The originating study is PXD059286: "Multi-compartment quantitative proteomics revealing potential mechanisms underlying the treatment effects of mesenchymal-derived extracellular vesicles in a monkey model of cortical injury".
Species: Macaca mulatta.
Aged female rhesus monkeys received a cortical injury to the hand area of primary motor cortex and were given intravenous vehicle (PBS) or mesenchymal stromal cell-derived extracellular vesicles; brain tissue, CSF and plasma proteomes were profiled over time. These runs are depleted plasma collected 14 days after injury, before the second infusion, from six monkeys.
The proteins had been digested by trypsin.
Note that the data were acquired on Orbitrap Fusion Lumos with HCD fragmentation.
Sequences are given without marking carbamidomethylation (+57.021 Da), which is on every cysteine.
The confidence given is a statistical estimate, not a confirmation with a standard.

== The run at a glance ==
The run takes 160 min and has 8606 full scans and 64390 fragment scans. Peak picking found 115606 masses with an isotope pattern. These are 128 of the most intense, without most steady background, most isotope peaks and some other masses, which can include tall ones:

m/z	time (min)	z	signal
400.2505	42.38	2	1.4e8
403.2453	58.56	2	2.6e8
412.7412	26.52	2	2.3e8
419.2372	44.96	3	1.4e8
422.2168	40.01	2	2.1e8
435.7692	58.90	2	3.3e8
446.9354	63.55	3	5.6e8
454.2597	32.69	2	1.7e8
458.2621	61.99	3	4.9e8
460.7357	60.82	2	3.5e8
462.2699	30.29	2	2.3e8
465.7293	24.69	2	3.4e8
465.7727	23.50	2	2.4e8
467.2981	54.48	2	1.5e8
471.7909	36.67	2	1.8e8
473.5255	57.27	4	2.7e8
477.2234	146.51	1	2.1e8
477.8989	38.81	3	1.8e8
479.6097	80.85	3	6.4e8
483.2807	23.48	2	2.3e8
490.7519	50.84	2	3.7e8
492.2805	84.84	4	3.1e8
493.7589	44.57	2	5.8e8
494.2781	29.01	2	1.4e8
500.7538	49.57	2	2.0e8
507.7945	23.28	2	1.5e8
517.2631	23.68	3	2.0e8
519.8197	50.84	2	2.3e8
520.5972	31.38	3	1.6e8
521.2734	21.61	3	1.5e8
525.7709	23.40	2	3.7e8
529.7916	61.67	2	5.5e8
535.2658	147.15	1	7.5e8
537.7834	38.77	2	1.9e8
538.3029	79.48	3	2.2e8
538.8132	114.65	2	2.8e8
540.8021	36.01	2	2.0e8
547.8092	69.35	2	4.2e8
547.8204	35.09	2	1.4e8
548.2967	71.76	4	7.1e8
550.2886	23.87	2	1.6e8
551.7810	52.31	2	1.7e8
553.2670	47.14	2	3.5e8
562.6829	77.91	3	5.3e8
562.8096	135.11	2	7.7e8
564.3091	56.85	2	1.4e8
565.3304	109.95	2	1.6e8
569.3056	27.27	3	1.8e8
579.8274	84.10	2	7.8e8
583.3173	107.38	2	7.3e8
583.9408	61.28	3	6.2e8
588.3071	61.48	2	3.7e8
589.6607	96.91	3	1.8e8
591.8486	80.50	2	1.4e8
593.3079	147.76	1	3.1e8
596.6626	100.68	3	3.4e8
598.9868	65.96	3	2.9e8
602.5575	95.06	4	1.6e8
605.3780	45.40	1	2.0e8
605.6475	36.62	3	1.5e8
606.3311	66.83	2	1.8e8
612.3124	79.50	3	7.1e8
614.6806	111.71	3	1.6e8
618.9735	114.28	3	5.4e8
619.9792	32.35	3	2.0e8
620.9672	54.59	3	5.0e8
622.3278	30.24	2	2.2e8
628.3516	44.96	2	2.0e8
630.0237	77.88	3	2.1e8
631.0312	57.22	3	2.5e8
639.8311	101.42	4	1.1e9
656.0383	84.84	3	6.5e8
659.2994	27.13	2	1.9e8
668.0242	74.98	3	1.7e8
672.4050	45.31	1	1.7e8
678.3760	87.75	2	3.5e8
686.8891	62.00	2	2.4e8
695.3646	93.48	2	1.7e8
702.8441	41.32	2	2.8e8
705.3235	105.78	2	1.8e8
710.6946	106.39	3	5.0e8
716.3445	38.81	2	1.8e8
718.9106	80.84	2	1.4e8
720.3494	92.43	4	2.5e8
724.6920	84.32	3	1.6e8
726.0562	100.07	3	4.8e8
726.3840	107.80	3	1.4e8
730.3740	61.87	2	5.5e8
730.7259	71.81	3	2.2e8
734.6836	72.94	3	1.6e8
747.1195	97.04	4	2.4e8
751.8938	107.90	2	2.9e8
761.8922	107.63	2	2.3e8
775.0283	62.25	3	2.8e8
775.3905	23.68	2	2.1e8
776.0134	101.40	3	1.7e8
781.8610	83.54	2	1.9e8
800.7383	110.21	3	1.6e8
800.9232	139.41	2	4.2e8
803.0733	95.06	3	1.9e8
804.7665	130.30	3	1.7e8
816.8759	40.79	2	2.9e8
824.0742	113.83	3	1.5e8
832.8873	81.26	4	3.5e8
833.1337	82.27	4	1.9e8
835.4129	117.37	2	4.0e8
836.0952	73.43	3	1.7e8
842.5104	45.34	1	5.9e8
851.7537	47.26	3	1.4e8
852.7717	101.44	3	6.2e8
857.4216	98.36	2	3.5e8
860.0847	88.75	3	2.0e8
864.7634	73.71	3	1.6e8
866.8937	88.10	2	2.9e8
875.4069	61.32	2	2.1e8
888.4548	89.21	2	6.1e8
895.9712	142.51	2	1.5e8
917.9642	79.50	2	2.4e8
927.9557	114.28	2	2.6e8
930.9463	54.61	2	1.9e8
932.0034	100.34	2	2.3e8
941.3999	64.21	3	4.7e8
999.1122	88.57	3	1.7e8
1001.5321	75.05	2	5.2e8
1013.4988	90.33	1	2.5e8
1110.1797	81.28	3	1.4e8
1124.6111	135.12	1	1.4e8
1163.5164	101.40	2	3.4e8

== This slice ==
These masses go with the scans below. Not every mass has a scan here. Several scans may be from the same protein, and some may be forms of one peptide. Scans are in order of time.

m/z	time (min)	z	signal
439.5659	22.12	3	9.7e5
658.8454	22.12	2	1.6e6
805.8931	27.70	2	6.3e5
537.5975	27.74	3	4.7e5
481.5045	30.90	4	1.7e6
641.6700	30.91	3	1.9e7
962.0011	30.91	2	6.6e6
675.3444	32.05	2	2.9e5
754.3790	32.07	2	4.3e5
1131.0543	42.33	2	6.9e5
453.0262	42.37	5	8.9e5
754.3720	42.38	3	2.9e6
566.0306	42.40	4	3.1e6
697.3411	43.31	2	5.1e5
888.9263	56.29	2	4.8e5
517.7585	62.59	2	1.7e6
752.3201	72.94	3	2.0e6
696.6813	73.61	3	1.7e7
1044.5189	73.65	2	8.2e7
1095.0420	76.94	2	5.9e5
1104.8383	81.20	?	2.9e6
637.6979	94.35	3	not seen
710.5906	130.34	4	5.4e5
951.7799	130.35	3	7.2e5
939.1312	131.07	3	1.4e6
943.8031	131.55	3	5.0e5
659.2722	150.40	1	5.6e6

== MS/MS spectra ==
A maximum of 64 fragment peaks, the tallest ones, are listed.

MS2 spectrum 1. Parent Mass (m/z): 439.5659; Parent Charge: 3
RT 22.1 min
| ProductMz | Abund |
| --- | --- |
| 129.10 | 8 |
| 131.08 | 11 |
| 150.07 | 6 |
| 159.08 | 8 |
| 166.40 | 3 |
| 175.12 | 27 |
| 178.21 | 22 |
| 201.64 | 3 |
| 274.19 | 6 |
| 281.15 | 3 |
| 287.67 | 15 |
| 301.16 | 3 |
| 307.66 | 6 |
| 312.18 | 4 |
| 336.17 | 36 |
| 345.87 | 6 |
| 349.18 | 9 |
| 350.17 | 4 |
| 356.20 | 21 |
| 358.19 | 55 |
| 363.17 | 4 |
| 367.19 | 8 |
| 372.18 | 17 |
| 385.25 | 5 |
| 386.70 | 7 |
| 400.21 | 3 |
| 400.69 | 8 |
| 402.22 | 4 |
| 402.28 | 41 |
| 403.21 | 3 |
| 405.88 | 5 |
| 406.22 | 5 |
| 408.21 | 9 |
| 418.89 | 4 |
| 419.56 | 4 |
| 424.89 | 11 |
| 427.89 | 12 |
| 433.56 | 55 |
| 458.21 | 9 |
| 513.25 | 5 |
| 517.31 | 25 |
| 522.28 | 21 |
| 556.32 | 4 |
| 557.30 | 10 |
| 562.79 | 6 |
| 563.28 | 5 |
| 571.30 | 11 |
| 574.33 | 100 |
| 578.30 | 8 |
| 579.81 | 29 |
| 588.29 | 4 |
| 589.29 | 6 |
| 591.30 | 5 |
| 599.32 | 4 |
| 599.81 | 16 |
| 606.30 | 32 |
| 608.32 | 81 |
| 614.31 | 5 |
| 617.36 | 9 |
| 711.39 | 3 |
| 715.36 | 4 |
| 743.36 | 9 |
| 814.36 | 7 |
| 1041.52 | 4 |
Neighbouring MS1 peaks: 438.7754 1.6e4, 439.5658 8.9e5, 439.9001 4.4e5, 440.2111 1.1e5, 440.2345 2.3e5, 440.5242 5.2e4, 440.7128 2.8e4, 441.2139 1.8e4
Fragment assignments: {"175.12": "y1", "274.19": "y2", "402.28": "y3", "201.64": "y3^2", "517.31": "y4", "574.33": "y5", "287.67": "y5^2", "711.39": "y6", "356.20": "y6^2", "579.81": "y10^2", "608.32": "y11^2", "405.88": "y11^3", "159.08": "b2", "606.30": "b6", "743.36": "b7", "372.18": "b7^2", "400.69": "b8^2", "458.21": "b9^2", "385.25": "y3-NH3", "556.32": "y5-H2O", "557.30": "y5-NH3", "571.30": "y10-NH3^2", "599.32": "y11-H2O^2", "599.81": "y11-NH3^2", "588.29": "b6-H2O", "363.17": "b7-H2O^2", "513.25": "b10-H2O^2", "562.79": "b11-H2O^2", "563.28": "b11-NH3^2", "131.08": "a2", "578.30": "a6", "715.36": "a7", "433.56": "p-H2O^3", "301.16": "internal-GSR", "406.22": "y11^3 iso1"}
ID: TGSRFGHGDKVR (confidence 99%)

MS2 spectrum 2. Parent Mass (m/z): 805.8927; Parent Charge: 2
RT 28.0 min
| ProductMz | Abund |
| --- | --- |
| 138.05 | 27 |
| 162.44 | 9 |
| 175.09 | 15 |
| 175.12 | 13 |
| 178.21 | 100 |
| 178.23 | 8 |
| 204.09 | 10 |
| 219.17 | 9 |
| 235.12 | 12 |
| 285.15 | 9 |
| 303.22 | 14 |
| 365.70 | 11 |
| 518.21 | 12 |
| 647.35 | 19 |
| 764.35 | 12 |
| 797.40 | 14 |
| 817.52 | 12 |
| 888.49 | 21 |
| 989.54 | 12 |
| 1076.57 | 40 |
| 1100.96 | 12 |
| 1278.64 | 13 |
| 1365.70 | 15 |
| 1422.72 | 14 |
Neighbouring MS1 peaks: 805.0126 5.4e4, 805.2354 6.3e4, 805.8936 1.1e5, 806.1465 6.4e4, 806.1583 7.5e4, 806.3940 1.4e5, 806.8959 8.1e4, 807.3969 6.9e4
Fragment assignments: {"303.22": "y2", "647.35": "y5", "888.49": "y7", "989.54": "y8", "1076.57": "y9", "1278.64": "y10", "1365.70": "y11", "1422.72": "y12"}
ID: STGSW[Oxidation]STLQTQDRK (confidence 90%)

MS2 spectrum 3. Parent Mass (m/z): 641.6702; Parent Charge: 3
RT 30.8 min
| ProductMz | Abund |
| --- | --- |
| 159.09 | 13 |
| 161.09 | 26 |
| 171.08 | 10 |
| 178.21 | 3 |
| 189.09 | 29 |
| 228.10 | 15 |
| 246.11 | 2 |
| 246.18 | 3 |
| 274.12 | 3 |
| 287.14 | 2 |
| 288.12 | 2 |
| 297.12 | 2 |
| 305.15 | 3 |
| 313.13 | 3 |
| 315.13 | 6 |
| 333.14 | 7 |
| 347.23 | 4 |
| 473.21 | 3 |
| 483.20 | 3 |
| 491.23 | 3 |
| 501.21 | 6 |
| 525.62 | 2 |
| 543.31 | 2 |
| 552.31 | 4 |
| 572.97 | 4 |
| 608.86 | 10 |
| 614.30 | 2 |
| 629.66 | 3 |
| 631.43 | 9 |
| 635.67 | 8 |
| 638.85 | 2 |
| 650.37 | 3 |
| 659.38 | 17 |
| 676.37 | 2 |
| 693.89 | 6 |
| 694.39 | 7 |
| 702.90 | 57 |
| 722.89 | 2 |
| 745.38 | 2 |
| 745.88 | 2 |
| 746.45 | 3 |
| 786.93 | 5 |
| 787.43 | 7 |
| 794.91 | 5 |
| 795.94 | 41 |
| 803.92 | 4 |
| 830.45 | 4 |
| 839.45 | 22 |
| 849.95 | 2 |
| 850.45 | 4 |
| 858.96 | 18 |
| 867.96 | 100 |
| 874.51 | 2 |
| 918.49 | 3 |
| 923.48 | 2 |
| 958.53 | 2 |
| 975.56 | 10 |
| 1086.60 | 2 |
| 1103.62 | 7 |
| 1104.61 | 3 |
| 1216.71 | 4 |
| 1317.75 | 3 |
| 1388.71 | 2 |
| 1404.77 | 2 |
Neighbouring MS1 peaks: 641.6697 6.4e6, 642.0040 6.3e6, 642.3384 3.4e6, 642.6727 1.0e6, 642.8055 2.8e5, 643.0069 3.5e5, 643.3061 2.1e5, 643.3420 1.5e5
Fragment assignments: {"246.18": "y2", "347.23": "y3", "631.43": "y5", "746.45": "y6", "874.51": "y7", "975.56": "y8", "1103.62": "y9", "552.31": "y9^2", "1216.71": "y10", "608.86": "y10^2", "1317.75": "y11", "659.38": "y11^2", "1404.77": "y12", "702.90": "y12^2", "795.94": "y13^2", "839.45": "y14^2", "867.96": "y15^2", "918.49": "y16^2", "189.09": "b2", "246.11": "b3", "333.14": "b4", "958.53": "y8-NH3", "1086.60": "y9-NH3", "543.31": "y9-H2O^2", "650.37": "y11-H2O^2", "693.89": "y12-H2O^2", "786.93": "y13-H2O^2", "787.43": "y13-NH3^2", "830.45": "y14-H2O^2", "858.96": "y15-H2O^2", "171.08": "b2-H2O", "228.10": "b3-H2O", "315.13": "b4-H2O", "501.21": "b5-H2O", "161.09": "a2", "305.15": "a4", "635.67": "p-H2O^3", "274.12": "internal-SW", "159.09": "immonium W", "694.39": "y12-H2O^2 iso1"}
ID: STGSWSTLQTQDRKTVK (confidence 99%)

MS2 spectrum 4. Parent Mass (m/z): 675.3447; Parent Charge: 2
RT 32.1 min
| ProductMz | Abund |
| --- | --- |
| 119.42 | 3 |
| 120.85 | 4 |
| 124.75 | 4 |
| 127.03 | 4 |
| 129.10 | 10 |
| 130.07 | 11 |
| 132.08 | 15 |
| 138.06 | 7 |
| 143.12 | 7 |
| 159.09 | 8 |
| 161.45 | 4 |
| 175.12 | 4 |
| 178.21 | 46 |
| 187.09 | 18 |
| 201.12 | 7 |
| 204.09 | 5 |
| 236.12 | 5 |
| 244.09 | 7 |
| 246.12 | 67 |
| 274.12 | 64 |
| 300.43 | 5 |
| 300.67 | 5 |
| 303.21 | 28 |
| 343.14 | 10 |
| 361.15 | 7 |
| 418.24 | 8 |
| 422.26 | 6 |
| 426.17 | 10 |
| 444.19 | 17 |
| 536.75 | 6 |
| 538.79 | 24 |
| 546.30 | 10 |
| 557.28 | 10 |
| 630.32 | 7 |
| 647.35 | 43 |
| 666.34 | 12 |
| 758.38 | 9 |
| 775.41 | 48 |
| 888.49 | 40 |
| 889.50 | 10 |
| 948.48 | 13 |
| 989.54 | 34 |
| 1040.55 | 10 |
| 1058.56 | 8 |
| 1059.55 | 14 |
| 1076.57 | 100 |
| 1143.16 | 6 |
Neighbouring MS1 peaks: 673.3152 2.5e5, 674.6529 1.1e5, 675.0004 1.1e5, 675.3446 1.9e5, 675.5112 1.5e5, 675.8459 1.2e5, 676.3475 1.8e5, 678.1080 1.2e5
Compared with scan 2, the neutral mass is about 261.10 Da lighter. Shared peaks include that scan's y2, y5, y7, y8 and y9.
Fragment assignments: {"303.21": "y2", "418.24": "y3", "546.30": "y4", "647.35": "y5", "775.41": "y6", "888.49": "y7", "989.54": "y8", "1076.57": "y9", "538.79": "y9^2", "274.12": "b2", "361.15": "b3", "129.10": "y1-H2O", "630.32": "y5-NH3", "758.38": "y6-NH3", "1058.56": "y9-H2O", "1059.55": "y9-NH3", "343.14": "b3-H2O", "444.19": "b4-H2O", "557.28": "b5-H2O", "246.12": "a2", "666.34": "p-H2O^2", "244.09": "internal-QD", "159.09": "immonium W"}
ID: SWSTLQTQDRK (confidence 99%)

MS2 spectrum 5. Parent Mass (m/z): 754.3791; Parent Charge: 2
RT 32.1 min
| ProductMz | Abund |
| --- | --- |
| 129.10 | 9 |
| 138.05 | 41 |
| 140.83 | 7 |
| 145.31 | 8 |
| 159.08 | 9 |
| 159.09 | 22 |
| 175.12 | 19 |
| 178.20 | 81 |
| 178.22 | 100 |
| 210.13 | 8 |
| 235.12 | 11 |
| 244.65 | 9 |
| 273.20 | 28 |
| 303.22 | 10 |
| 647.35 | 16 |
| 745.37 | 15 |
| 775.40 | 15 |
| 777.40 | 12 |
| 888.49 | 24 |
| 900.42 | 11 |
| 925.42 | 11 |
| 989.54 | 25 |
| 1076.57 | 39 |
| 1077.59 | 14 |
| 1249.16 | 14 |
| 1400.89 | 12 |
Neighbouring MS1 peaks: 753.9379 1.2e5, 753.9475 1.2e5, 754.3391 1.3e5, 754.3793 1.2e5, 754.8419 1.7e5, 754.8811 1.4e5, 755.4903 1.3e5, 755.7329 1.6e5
Compared with scan 4, this peptide measures about 158.07 Da heavier. The two peak together, so the shorter may have broken off the longer in the ion source. The peaks in common include that scan's y2, y5, y6, y7, y8 and y9.
Fragment assignments: {"303.22": "y2", "647.35": "y5", "775.40": "y6", "888.49": "y7", "989.54": "y8", "1076.57": "y9", "159.08": "b2", "129.10": "y1-H2O", "745.37": "p-H2O^2", "159.09": "immonium W"}
ID: TGSWSTLQTQDRK (confidence 99%)

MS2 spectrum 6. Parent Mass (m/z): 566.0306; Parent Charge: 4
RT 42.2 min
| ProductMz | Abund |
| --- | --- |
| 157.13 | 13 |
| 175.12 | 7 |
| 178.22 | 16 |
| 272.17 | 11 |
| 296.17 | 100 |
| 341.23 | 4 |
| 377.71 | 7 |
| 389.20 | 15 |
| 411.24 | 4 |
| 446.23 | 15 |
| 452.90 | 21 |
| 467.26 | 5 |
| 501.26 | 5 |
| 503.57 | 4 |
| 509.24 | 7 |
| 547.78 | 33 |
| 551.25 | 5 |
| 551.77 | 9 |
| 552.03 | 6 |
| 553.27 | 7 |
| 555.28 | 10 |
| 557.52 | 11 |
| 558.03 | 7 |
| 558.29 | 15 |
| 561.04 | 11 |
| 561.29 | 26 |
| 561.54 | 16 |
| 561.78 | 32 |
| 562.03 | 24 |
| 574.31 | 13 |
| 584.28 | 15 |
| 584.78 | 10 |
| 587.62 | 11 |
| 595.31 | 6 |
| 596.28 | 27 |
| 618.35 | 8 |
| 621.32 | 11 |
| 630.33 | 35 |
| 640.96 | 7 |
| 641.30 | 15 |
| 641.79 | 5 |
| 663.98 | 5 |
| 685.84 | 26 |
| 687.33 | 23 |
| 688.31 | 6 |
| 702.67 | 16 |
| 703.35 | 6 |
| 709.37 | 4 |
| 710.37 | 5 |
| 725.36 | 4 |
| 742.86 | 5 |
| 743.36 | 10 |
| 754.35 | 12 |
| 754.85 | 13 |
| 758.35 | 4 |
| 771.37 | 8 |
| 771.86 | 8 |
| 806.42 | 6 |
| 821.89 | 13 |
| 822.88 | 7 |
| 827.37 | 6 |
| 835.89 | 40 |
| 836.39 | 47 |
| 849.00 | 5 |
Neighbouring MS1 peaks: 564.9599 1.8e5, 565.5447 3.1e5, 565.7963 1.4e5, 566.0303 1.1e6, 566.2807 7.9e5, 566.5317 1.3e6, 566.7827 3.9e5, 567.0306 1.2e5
Fragment assignments: {"175.12": "y1", "272.17": "y2", "296.17": "y4^2", "389.20": "y6^2", "446.23": "y7^2", "584.28": "y9^2", "641.79": "y10^2", "754.35": "y12^2", "587.62": "y14^3", "640.96": "y15^3", "341.23": "b3", "501.26": "b4", "377.71": "b6^2", "547.78": "b9^2", "621.32": "b10^2", "685.84": "b11^2", "742.86": "b12^2", "771.37": "b13^2", "835.89": "b14^2", "663.98": "b16^3", "411.24": "y3-NH3", "574.31": "y4-NH3", "703.35": "y5-NH3", "827.37": "b14-NH3^2", "157.13": "a2", "561.78": "p-NH3^4", "562.03": "p-NH3^4 iso1", "641.30": "y15^3 iso1", "754.85": "y12^2 iso1", "836.39": "b14^2 iso1"}
ID: AIRCPRPQDFENGEYRPR (confidence 99%)

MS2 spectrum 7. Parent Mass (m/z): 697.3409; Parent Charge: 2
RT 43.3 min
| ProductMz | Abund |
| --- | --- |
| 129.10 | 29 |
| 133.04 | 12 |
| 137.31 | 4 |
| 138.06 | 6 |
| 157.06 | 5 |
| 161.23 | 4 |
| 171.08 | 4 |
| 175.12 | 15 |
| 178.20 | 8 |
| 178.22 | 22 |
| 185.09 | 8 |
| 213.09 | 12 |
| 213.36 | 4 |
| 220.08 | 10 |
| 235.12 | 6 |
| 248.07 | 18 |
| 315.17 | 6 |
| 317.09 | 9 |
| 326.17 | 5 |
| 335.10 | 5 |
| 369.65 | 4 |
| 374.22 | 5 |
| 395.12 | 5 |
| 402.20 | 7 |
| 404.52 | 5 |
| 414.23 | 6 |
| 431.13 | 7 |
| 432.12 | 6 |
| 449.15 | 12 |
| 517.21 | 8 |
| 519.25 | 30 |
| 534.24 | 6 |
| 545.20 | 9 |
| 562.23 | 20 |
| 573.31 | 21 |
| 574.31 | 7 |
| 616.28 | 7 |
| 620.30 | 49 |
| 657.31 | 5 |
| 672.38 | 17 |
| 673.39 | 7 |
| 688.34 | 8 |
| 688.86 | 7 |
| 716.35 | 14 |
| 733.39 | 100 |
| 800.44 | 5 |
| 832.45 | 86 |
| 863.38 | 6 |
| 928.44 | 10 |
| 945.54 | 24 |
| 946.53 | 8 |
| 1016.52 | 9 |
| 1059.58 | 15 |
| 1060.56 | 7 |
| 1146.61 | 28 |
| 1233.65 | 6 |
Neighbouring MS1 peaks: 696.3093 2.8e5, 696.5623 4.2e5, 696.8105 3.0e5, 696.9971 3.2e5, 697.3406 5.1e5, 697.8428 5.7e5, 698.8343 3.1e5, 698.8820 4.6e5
Fragment assignments: {"175.12": "y1", "519.25": "y5", "620.30": "y6", "733.39": "y7", "832.45": "y8", "945.54": "y9", "1059.58": "y10", "1146.61": "y11", "1233.65": "y12", "248.07": "b2", "335.10": "b3", "449.15": "b4", "562.23": "b5", "716.35": "y7-NH3", "317.09": "b3-H2O", "431.13": "b4-H2O", "432.12": "b4-NH3", "545.20": "b5-NH3", "133.04": "a1", "220.08": "a2", "534.24": "a5", "688.34": "p-H2O^2", "315.17": "internal-SNL", "402.20": "internal-SSNL"}
ID: CSSNLVLTGSAER (confidence 99%)

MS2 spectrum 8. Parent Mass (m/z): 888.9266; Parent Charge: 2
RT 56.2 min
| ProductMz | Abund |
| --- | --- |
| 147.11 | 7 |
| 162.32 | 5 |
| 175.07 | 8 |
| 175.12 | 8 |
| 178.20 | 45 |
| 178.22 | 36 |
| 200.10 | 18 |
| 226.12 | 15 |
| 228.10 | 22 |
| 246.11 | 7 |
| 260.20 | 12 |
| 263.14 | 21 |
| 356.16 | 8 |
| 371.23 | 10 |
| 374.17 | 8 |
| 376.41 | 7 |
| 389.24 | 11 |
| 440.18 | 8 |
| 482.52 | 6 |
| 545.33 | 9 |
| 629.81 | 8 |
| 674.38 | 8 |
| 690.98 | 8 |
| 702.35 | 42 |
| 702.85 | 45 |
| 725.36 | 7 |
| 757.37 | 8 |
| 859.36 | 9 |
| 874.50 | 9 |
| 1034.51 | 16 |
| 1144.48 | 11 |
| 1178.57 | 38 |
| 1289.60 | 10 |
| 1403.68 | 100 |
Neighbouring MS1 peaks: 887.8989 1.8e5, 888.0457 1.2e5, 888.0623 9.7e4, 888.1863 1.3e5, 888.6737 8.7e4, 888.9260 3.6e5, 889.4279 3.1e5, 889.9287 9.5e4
Fragment assignments: {"147.11": "y1", "260.20": "y2", "389.24": "y3", "545.33": "y5", "674.38": "y6", "874.50": "y8", "1034.51": "y9", "1178.57": "y11", "1403.68": "y13", "702.35": "y13^2", "175.07": "b2", "246.11": "b3", "374.17": "b4", "371.23": "y3-H2O", "1289.60": "y12-NH3", "757.37": "y14-H2O^2", "228.10": "b3-H2O", "356.16": "b4-H2O", "200.10": "internal-AQ", "226.12": "internal-QP", "702.85": "y13^2 iso1"}
ID: SSAQPQGSCSLEGVEIK (confidence 99%)

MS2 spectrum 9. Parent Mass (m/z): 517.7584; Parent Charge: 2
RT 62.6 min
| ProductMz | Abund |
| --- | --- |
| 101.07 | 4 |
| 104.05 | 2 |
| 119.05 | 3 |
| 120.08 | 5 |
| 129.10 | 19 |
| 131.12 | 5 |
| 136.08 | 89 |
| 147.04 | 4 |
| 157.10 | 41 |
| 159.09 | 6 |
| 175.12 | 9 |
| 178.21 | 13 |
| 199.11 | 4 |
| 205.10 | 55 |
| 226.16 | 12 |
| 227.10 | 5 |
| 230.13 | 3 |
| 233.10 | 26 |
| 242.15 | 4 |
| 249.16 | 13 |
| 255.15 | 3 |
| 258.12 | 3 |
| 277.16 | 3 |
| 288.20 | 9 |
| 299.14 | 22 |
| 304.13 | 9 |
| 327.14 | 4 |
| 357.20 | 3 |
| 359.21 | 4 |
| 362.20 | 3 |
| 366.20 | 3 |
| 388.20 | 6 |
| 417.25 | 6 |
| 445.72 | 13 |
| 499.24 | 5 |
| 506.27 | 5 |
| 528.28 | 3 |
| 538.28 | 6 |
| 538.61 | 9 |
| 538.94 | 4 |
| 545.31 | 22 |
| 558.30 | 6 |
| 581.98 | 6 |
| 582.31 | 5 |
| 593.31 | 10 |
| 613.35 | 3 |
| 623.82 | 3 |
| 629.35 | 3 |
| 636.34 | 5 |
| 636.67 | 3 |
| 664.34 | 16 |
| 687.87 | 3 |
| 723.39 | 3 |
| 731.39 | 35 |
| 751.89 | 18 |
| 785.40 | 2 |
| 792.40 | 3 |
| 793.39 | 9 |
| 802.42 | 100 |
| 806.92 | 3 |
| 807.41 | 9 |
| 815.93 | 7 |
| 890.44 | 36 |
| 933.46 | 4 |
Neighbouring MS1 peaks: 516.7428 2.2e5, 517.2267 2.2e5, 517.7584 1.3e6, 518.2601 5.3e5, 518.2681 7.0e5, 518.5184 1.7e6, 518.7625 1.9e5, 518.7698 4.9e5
Fragment assignments: {"175.12": "y1", "288.20": "y2", "417.25": "y3", "545.31": "y4", "731.39": "y5", "366.20": "y5^2", "802.42": "y6", "933.46": "y7", "233.10": "b2", "304.13": "b3", "528.28": "y4-NH3", "785.40": "y6-NH3", "205.10": "a2", "101.07": "immonium Q", "104.05": "immonium M", "159.09": "immonium W"}
ID: TMAWQEIR (confidence 99%)

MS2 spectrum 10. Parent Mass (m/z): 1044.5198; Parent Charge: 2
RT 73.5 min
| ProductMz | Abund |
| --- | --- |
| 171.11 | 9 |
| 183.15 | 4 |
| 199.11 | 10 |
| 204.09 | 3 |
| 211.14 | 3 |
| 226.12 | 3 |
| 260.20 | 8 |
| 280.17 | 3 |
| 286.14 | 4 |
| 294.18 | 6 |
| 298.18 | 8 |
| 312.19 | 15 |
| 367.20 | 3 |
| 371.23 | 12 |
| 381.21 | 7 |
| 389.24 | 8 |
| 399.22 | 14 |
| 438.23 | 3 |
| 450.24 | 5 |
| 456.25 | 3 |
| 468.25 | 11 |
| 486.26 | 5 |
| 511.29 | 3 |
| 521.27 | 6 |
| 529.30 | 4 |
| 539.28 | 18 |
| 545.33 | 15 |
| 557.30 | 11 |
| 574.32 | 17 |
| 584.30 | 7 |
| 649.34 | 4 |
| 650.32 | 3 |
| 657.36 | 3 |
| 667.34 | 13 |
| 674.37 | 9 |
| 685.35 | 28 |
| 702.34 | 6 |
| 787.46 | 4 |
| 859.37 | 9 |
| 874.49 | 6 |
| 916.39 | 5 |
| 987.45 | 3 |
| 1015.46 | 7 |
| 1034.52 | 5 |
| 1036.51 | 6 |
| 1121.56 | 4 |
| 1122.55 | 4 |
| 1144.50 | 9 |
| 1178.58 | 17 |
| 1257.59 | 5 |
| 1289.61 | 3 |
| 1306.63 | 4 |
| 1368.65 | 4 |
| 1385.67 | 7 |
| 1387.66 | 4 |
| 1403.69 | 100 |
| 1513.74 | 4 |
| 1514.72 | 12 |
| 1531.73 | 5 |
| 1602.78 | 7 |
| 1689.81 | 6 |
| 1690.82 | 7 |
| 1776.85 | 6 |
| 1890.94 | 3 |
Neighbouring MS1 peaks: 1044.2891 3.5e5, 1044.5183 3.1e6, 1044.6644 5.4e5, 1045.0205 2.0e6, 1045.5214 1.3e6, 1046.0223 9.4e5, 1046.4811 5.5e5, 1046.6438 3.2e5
Compared with scan 8, the neutral mass is about 311.19 Da heavier. Recurring here: that scan's y3, y5, y6, y8, y9, y11, y13 and y13^2. Moved by the same mass: that scan's b2 to 486.26 (b5 here), b3 to 557.30 (b6 here), b4 to 685.35 (b7 here).
Fragment assignments: {"260.20": "y2", "389.24": "y3", "545.33": "y5", "674.37": "y6", "787.46": "y7", "874.49": "y8", "1034.52": "y9", "1121.56": "y10", "1178.58": "y11", "1306.63": "y12", "1403.69": "y13", "702.34": "y13^2", "1602.78": "y15", "1689.81": "y16", "1776.85": "y17", "199.11": "b2", "312.19": "b3", "399.22": "b4", "486.26": "b5", "557.30": "b6", "685.35": "b7", "371.23": "y3-H2O", "1289.61": "y12-NH3", "1385.67": "y13-H2O", "1513.74": "y14-H2O", "1514.72": "y14-NH3", "294.18": "b3-H2O", "381.21": "b4-H2O", "468.25": "b5-H2O", "539.28": "b6-H2O", "667.34": "b7-H2O", "1036.51": "b11-H2O", "171.11": "a2", "529.30": "a6", "183.15": "internal-PL-CO", "211.14": "internal-PL", "226.12": "internal-QP", "280.17": "internal-PLS-H2O", "286.14": "internal-EGV", "298.18": "internal-PLS", "456.25": "internal-PLSSA", "584.30": "internal-PLSSAQ", "1122.55": "y10 iso1", "1690.82": "y16 iso1"}
ID: TPLSSAQPQGSCSLEGVEIK (confidence 99%)

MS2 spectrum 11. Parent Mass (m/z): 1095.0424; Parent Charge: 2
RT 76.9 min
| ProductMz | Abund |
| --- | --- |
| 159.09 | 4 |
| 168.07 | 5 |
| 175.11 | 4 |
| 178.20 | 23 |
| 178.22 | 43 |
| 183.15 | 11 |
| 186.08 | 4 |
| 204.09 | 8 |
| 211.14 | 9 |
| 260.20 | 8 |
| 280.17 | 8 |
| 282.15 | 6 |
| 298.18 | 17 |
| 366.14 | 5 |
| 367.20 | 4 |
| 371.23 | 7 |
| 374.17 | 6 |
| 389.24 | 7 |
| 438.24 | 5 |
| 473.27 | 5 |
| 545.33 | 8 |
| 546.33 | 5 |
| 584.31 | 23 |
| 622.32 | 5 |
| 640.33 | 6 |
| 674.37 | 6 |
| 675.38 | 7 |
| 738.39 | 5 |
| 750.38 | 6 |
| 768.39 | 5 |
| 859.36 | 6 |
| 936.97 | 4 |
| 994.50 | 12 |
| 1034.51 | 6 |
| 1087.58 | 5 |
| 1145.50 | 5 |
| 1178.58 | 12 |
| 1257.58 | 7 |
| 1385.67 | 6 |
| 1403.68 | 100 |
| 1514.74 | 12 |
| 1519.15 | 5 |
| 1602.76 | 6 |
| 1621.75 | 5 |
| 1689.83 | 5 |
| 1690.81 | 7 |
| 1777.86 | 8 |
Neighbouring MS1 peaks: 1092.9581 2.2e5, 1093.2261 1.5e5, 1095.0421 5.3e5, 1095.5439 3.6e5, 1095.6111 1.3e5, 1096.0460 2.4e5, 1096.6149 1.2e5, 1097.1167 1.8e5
Compared with scan 10, the neutral mass is about 101.05 Da heavier. Shared peaks include scan 10's y3, y5, y6, y9, y11, y13, y15 and y16.
Fragment assignments: {"260.20": "y2", "389.24": "y3", "545.33": "y5", "674.37": "y6", "1034.51": "y9", "1178.58": "y11", "1403.68": "y13", "1602.76": "y15", "1689.83": "y16", "371.23": "y3-H2O", "1385.67": "y13-H2O", "1514.74": "y14-NH3", "936.97": "y18-NH3^2", "282.15": "b3-H2O", "640.33": "b7-H2O", "768.39": "b8-H2O", "994.50": "b10-NH3", "175.11": "a2", "183.15": "internal-PL-CO", "211.14": "internal-PL", "280.17": "internal-PLS-H2O", "298.18": "internal-PLS", "374.17": "internal-SSAQ", "584.31": "internal-PLSSAQ"}
ID: TTPLSSAQPQGSCSLEGVEIK (confidence 90%)

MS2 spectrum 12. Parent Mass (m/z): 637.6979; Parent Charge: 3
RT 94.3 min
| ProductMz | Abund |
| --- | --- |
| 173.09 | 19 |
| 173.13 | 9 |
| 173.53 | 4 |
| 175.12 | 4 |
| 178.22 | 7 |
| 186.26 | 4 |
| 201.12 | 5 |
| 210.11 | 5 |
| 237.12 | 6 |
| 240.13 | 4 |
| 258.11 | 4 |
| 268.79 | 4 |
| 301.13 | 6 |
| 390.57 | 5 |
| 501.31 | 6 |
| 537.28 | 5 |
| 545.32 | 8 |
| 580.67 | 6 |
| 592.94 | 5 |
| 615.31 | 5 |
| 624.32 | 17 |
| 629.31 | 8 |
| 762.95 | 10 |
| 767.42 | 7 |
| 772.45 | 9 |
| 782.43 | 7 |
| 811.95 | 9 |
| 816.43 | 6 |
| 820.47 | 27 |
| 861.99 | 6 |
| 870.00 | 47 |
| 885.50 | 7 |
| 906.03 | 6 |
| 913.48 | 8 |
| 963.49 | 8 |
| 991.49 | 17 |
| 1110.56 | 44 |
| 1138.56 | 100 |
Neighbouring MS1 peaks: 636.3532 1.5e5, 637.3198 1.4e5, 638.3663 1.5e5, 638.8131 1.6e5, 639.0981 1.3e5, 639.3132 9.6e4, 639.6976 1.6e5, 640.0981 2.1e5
Fragment assignments: {"175.12": "y1", "545.32": "y4", "772.45": "y6", "762.95": "y12^2", "820.47": "y13^2", "870.00": "y14^2", "173.09": "b2", "913.48": "b8", "811.95": "y13-NH3^2"}
ID: TAVDQIREILNINQKR (confidence 90%)

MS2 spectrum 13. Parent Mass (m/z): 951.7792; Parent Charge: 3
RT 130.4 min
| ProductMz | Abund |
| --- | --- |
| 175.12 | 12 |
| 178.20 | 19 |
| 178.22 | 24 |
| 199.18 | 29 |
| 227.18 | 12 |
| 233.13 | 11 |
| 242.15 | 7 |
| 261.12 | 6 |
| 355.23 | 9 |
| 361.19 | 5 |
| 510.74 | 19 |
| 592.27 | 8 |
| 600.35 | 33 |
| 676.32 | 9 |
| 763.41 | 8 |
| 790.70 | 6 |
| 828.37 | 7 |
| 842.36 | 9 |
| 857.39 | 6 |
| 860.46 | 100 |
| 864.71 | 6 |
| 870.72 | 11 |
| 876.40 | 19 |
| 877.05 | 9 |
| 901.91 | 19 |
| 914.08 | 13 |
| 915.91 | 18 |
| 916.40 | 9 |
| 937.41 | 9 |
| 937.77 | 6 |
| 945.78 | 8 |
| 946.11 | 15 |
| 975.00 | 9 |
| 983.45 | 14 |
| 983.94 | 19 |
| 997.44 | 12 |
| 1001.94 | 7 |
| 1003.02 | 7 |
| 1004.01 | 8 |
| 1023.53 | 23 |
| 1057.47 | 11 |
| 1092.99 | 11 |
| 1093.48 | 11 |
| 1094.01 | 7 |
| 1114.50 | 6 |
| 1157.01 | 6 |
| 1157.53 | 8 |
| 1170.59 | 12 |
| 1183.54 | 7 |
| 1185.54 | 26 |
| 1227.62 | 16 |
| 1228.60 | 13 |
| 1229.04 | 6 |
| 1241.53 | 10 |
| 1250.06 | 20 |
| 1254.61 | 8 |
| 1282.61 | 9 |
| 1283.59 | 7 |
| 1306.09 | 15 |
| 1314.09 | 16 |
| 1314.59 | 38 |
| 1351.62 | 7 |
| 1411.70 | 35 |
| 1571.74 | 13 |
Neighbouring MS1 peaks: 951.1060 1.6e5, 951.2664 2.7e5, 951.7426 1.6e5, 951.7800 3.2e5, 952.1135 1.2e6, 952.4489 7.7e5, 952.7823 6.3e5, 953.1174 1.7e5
Fragment assignments: {"175.12": "y1", "600.35": "y5", "763.41": "y6", "860.46": "y7", "1023.53": "y8", "1170.59": "y9", "1227.62": "y10", "1411.70": "y12", "1571.74": "y13", "1057.47": "y17^2", "1092.99": "y18^2", "1157.01": "y19^2", "1185.54": "y20^2", "1250.06": "y21^2", "1314.09": "y22^2", "876.40": "y22^3", "227.18": "b2", "355.23": "b3", "1183.54": "b10", "1282.61": "b11", "1241.53": "y21-NH3^2", "199.18": "a2", "1254.61": "a11", "945.78": "p-H2O^3", "946.11": "p-NH3^3", "233.13": "internal-YP-CO", "242.15": "internal-LQ", "261.12": "internal-YP", "1314.59": "y22^2 iso1"}
ID: LLQEGQALEYVCPSGFYPYPVQTR, carrying a calcium ion in place of two protons (+37.947 Da) at an undetermined site (confidence 90%)

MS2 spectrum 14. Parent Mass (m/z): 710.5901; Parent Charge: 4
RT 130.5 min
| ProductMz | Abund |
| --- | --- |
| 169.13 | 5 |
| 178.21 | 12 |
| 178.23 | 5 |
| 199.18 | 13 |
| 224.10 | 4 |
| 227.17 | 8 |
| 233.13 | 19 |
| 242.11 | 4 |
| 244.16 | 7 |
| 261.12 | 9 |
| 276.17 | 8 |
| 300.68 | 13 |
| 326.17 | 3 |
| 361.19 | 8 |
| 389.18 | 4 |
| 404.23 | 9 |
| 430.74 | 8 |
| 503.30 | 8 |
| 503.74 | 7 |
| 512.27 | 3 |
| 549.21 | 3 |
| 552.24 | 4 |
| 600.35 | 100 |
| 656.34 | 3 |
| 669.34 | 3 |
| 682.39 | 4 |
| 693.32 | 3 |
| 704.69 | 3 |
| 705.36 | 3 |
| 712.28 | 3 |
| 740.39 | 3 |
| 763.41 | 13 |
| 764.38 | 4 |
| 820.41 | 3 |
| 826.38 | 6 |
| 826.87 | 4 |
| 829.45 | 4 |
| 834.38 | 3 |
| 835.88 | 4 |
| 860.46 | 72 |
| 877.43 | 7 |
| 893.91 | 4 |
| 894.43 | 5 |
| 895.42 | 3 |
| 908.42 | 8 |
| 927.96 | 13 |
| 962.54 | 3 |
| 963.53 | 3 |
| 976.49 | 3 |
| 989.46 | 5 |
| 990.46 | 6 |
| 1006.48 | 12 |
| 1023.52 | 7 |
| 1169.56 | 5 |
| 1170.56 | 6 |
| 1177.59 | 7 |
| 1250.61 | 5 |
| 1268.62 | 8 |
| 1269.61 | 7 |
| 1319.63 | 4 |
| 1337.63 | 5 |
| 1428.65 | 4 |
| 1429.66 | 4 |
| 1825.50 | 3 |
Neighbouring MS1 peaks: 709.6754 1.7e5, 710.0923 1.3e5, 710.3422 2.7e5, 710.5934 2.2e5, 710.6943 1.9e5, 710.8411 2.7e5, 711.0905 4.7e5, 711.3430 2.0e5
Against scan 13, the neutral mass is about 13.98 Da lighter. Shared peaks include that scan's b2, y5, y6, y7 and y8. Shifted by that mass: scan 13's b10 to 1169.56, b11 to 1268.62.
Fragment assignments: {"276.17": "y2", "404.23": "y3", "503.30": "y4", "600.35": "y5", "300.68": "y5^2", "763.41": "y6", "860.46": "y7", "430.74": "y7^2", "1023.52": "y8", "512.27": "y8^2", "227.17": "b2", "693.32": "b6", "877.43": "b8", "1006.48": "b9", "1169.56": "b10", "1268.62": "b11", "1428.65": "b12", "908.42": "y15-H2O^2", "989.46": "b9-NH3", "1250.61": "b11-H2O", "199.18": "a2", "224.10": "internal-PSG-H2O", "233.13": "internal-YP-CO", "242.11": "internal-PSG", "261.12": "internal-YP", "389.18": "internal-PSGF", "552.24": "internal-PSGFY", "990.46": "b9-NH3 iso1", "1170.56": "b10 iso1", "1429.66": "b12 iso1"}
ID: LLQEGQALEYVCPSGFYPYPVQTR + an aluminium ion in place of three protons (+23.958 Da) (site open) (confidence 90%)

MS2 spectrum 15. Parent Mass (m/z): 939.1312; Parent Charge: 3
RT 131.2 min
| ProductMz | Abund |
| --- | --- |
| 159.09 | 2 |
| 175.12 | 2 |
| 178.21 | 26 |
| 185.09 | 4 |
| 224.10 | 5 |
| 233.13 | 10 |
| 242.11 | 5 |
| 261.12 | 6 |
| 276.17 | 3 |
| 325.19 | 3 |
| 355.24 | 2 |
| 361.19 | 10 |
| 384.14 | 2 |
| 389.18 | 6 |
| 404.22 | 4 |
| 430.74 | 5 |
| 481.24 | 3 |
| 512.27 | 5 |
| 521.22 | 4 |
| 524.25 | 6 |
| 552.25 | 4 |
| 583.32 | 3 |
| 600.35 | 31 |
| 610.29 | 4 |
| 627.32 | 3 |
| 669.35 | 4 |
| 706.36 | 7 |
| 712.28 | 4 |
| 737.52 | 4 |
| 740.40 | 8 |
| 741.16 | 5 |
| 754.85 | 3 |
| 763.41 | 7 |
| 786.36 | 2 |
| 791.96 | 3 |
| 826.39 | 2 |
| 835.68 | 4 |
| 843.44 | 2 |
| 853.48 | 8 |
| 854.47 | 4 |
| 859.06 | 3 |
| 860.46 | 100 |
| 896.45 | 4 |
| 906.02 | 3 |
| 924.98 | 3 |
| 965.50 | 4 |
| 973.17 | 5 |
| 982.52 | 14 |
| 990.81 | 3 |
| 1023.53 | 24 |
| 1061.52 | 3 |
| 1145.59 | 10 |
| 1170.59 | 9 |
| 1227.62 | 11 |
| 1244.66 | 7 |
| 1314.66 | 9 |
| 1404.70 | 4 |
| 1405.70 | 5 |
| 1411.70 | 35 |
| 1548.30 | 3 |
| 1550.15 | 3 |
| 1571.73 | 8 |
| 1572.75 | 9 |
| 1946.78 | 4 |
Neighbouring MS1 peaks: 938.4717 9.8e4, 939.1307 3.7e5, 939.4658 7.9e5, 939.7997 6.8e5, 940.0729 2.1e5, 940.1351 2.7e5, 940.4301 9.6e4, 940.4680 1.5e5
Compared with scan 14, this peptide measures about 23.96 Da lighter. Shared peaks include scan 14's y2, y3, y5, y6, y7, y7^2, y8 and y8^2. Shifted by that mass: scan 14's b6 to 669.35, b8 to 853.48, b9 to 982.52, b10 to 1145.59, b11 to 1244.66.
Fragment assignments: {"175.12": "y1", "276.17": "y2", "404.22": "y3", "600.35": "y5", "763.41": "y6", "860.46": "y7", "430.74": "y7^2", "1023.53": "y8", "512.27": "y8^2", "1170.59": "y9", "1227.62": "y10", "1314.66": "y11", "1411.70": "y12", "706.36": "y12^2", "1571.73": "y13", "786.36": "y13^2", "355.24": "b3", "669.35": "b6", "740.40": "b7", "853.48": "b8", "982.52": "b9", "1145.59": "b10", "1244.66": "b11", "1404.70": "b12", "583.32": "y5-NH3", "843.44": "y7-NH3", "965.50": "b9-NH3", "185.09": "internal-PS", "224.10": "internal-PSG-H2O", "233.13": "internal-YP-CO", "242.11": "internal-PSG", "261.12": "internal-YP", "325.19": "internal-PVQ", "389.18": "internal-PSGF", "552.25": "internal-PSGFY", "1405.70": "b12 iso1"}
ID: LLQEGQALEYVCPSGFYPYPVQTR (confidence 99%)

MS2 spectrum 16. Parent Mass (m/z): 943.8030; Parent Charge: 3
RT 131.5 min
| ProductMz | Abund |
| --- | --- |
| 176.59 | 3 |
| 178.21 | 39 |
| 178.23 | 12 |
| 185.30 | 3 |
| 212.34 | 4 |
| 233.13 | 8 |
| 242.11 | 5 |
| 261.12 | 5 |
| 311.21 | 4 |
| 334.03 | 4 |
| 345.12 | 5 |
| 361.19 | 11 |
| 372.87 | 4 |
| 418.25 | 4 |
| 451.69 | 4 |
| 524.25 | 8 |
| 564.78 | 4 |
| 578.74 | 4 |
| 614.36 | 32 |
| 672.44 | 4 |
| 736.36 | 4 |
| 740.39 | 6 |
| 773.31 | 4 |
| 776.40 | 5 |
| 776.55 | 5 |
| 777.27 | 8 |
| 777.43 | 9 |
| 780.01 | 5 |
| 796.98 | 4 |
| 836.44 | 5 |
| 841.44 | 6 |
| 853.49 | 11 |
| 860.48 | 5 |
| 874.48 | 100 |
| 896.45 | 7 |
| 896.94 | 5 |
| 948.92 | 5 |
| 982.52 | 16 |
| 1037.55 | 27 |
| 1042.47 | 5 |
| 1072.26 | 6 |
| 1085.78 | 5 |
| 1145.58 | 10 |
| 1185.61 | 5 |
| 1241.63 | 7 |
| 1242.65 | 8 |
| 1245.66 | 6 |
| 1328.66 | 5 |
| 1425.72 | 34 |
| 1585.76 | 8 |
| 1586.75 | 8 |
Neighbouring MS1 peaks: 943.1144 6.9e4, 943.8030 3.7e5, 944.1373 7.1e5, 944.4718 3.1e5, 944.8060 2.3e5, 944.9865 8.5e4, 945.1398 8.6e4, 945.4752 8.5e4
Compared with scan 15, this peptide measures about 14.02 Da heavier. Recurring here: scan 15's b7, b9 and b10. Moved by the same mass: that scan's y3 to 418.25, y5 to 614.36, y6 to 777.43, y7 to 874.48, y8 to 1037.55.
Fragment assignments: {"418.25": "y3", "614.36": "y5", "777.43": "y6", "874.48": "y7", "1037.55": "y8", "1241.63": "y10", "1328.66": "y11", "1425.72": "y12", "740.39": "b7", "982.52": "b9", "1145.58": "b10", "233.13": "internal-YP-CO", "242.11": "internal-PSG", "261.12": "internal-YP", "345.12": "internal-CPS"}
ID: LLQEGQALEYVCPSGFYPYPVQTR[Methyl] (confidence 85%); alternatively something else (confidence 15%)

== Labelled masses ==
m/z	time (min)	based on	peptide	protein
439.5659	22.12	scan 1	TGSRFGHGDKVR	Complement C2 (F6YJW2)
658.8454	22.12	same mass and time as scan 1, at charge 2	TGSRFGHGDKVR	Complement C2 (F6YJW2)
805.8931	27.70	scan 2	STGSW[Oxidation]STLQTQDRK	Complement C2 (F6YJW2)
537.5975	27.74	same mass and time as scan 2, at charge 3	STGSW[Oxidation]STLQTQDRK	Complement C2 (F6YJW2)
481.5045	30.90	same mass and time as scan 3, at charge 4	STGSWSTLQTQDRKTVK	Complement C2 (F6YJW2)
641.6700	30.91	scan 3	STGSWSTLQTQDRKTVK	Complement C2 (F6YJW2)
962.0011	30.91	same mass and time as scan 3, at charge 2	STGSWSTLQTQDRKTVK	Complement C2 (F6YJW2)
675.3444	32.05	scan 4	SWSTLQTQDRK	Complement C2 (F6YJW2)
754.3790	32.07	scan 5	TGSWSTLQTQDRK	Complement C2 (F6YJW2)
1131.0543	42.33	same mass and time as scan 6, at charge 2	AIRCPRPQDFENGEYRPR	Complement C2 (F6YJW2)
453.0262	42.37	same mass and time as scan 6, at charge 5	AIRCPRPQDFENGEYRPR	Complement C2 (F6YJW2)
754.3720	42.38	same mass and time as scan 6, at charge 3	AIRCPRPQDFENGEYRPR	Complement C2 (F6YJW2)
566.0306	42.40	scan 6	AIRCPRPQDFENGEYRPR	Complement C2 (F6YJW2)
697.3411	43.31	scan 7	CSSNLVLTGSAER	Complement C2 (F6YJW2)
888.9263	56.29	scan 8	SSAQPQGSCSLEGVEIK	Complement C2 (F6YJW2)
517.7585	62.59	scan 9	TMAWQEIR	Complement C2 (F6YJW2)
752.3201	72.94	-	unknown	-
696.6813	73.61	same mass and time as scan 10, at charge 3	TPLSSAQPQGSCSLEGVEIK	Complement C2 (F6YJW2)
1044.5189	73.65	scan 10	TPLSSAQPQGSCSLEGVEIK	Complement C2 (F6YJW2)
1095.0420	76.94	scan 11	TTPLSSAQPQGSCSLEGVEIK	Complement C2 (F6YJW2)
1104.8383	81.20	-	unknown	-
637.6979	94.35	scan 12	TAVDQIREILNINQKR	Complement C2 (F6YJW2)
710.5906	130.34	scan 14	LLQEGQALEYVCPSGFYPYPVQTR + an aluminium ion in place of three protons (+23.958 Da) (site open)	Complement C2 (F6YJW2)
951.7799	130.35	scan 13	LLQEGQALEYVCPSGFYPYPVQTR with a calcium ion in place of two protons (+37.947 Da); the site is not settled	Complement C2 (F6YJW2)
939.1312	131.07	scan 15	LLQEGQALEYVCPSGFYPYPVQTR	Complement C2 (F6YJW2)
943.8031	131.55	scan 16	LLQEGQALEYVCPSGFYPYPVQTR[Methyl]	Complement C2 (F6YJW2)
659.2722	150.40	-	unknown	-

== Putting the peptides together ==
- Scans 1, 2, 3, 4, 5, 6, 7, 8, 9, 10, 11, 12, 13, 14, 15 and 16: 13 peptides of Complement C2 (C2, F6YJW2). These scans cover residues 101-112, 115-127, 208-215, 234-249, 527-547, 553-576, 580-596 and 602-619 of its 1265 residues.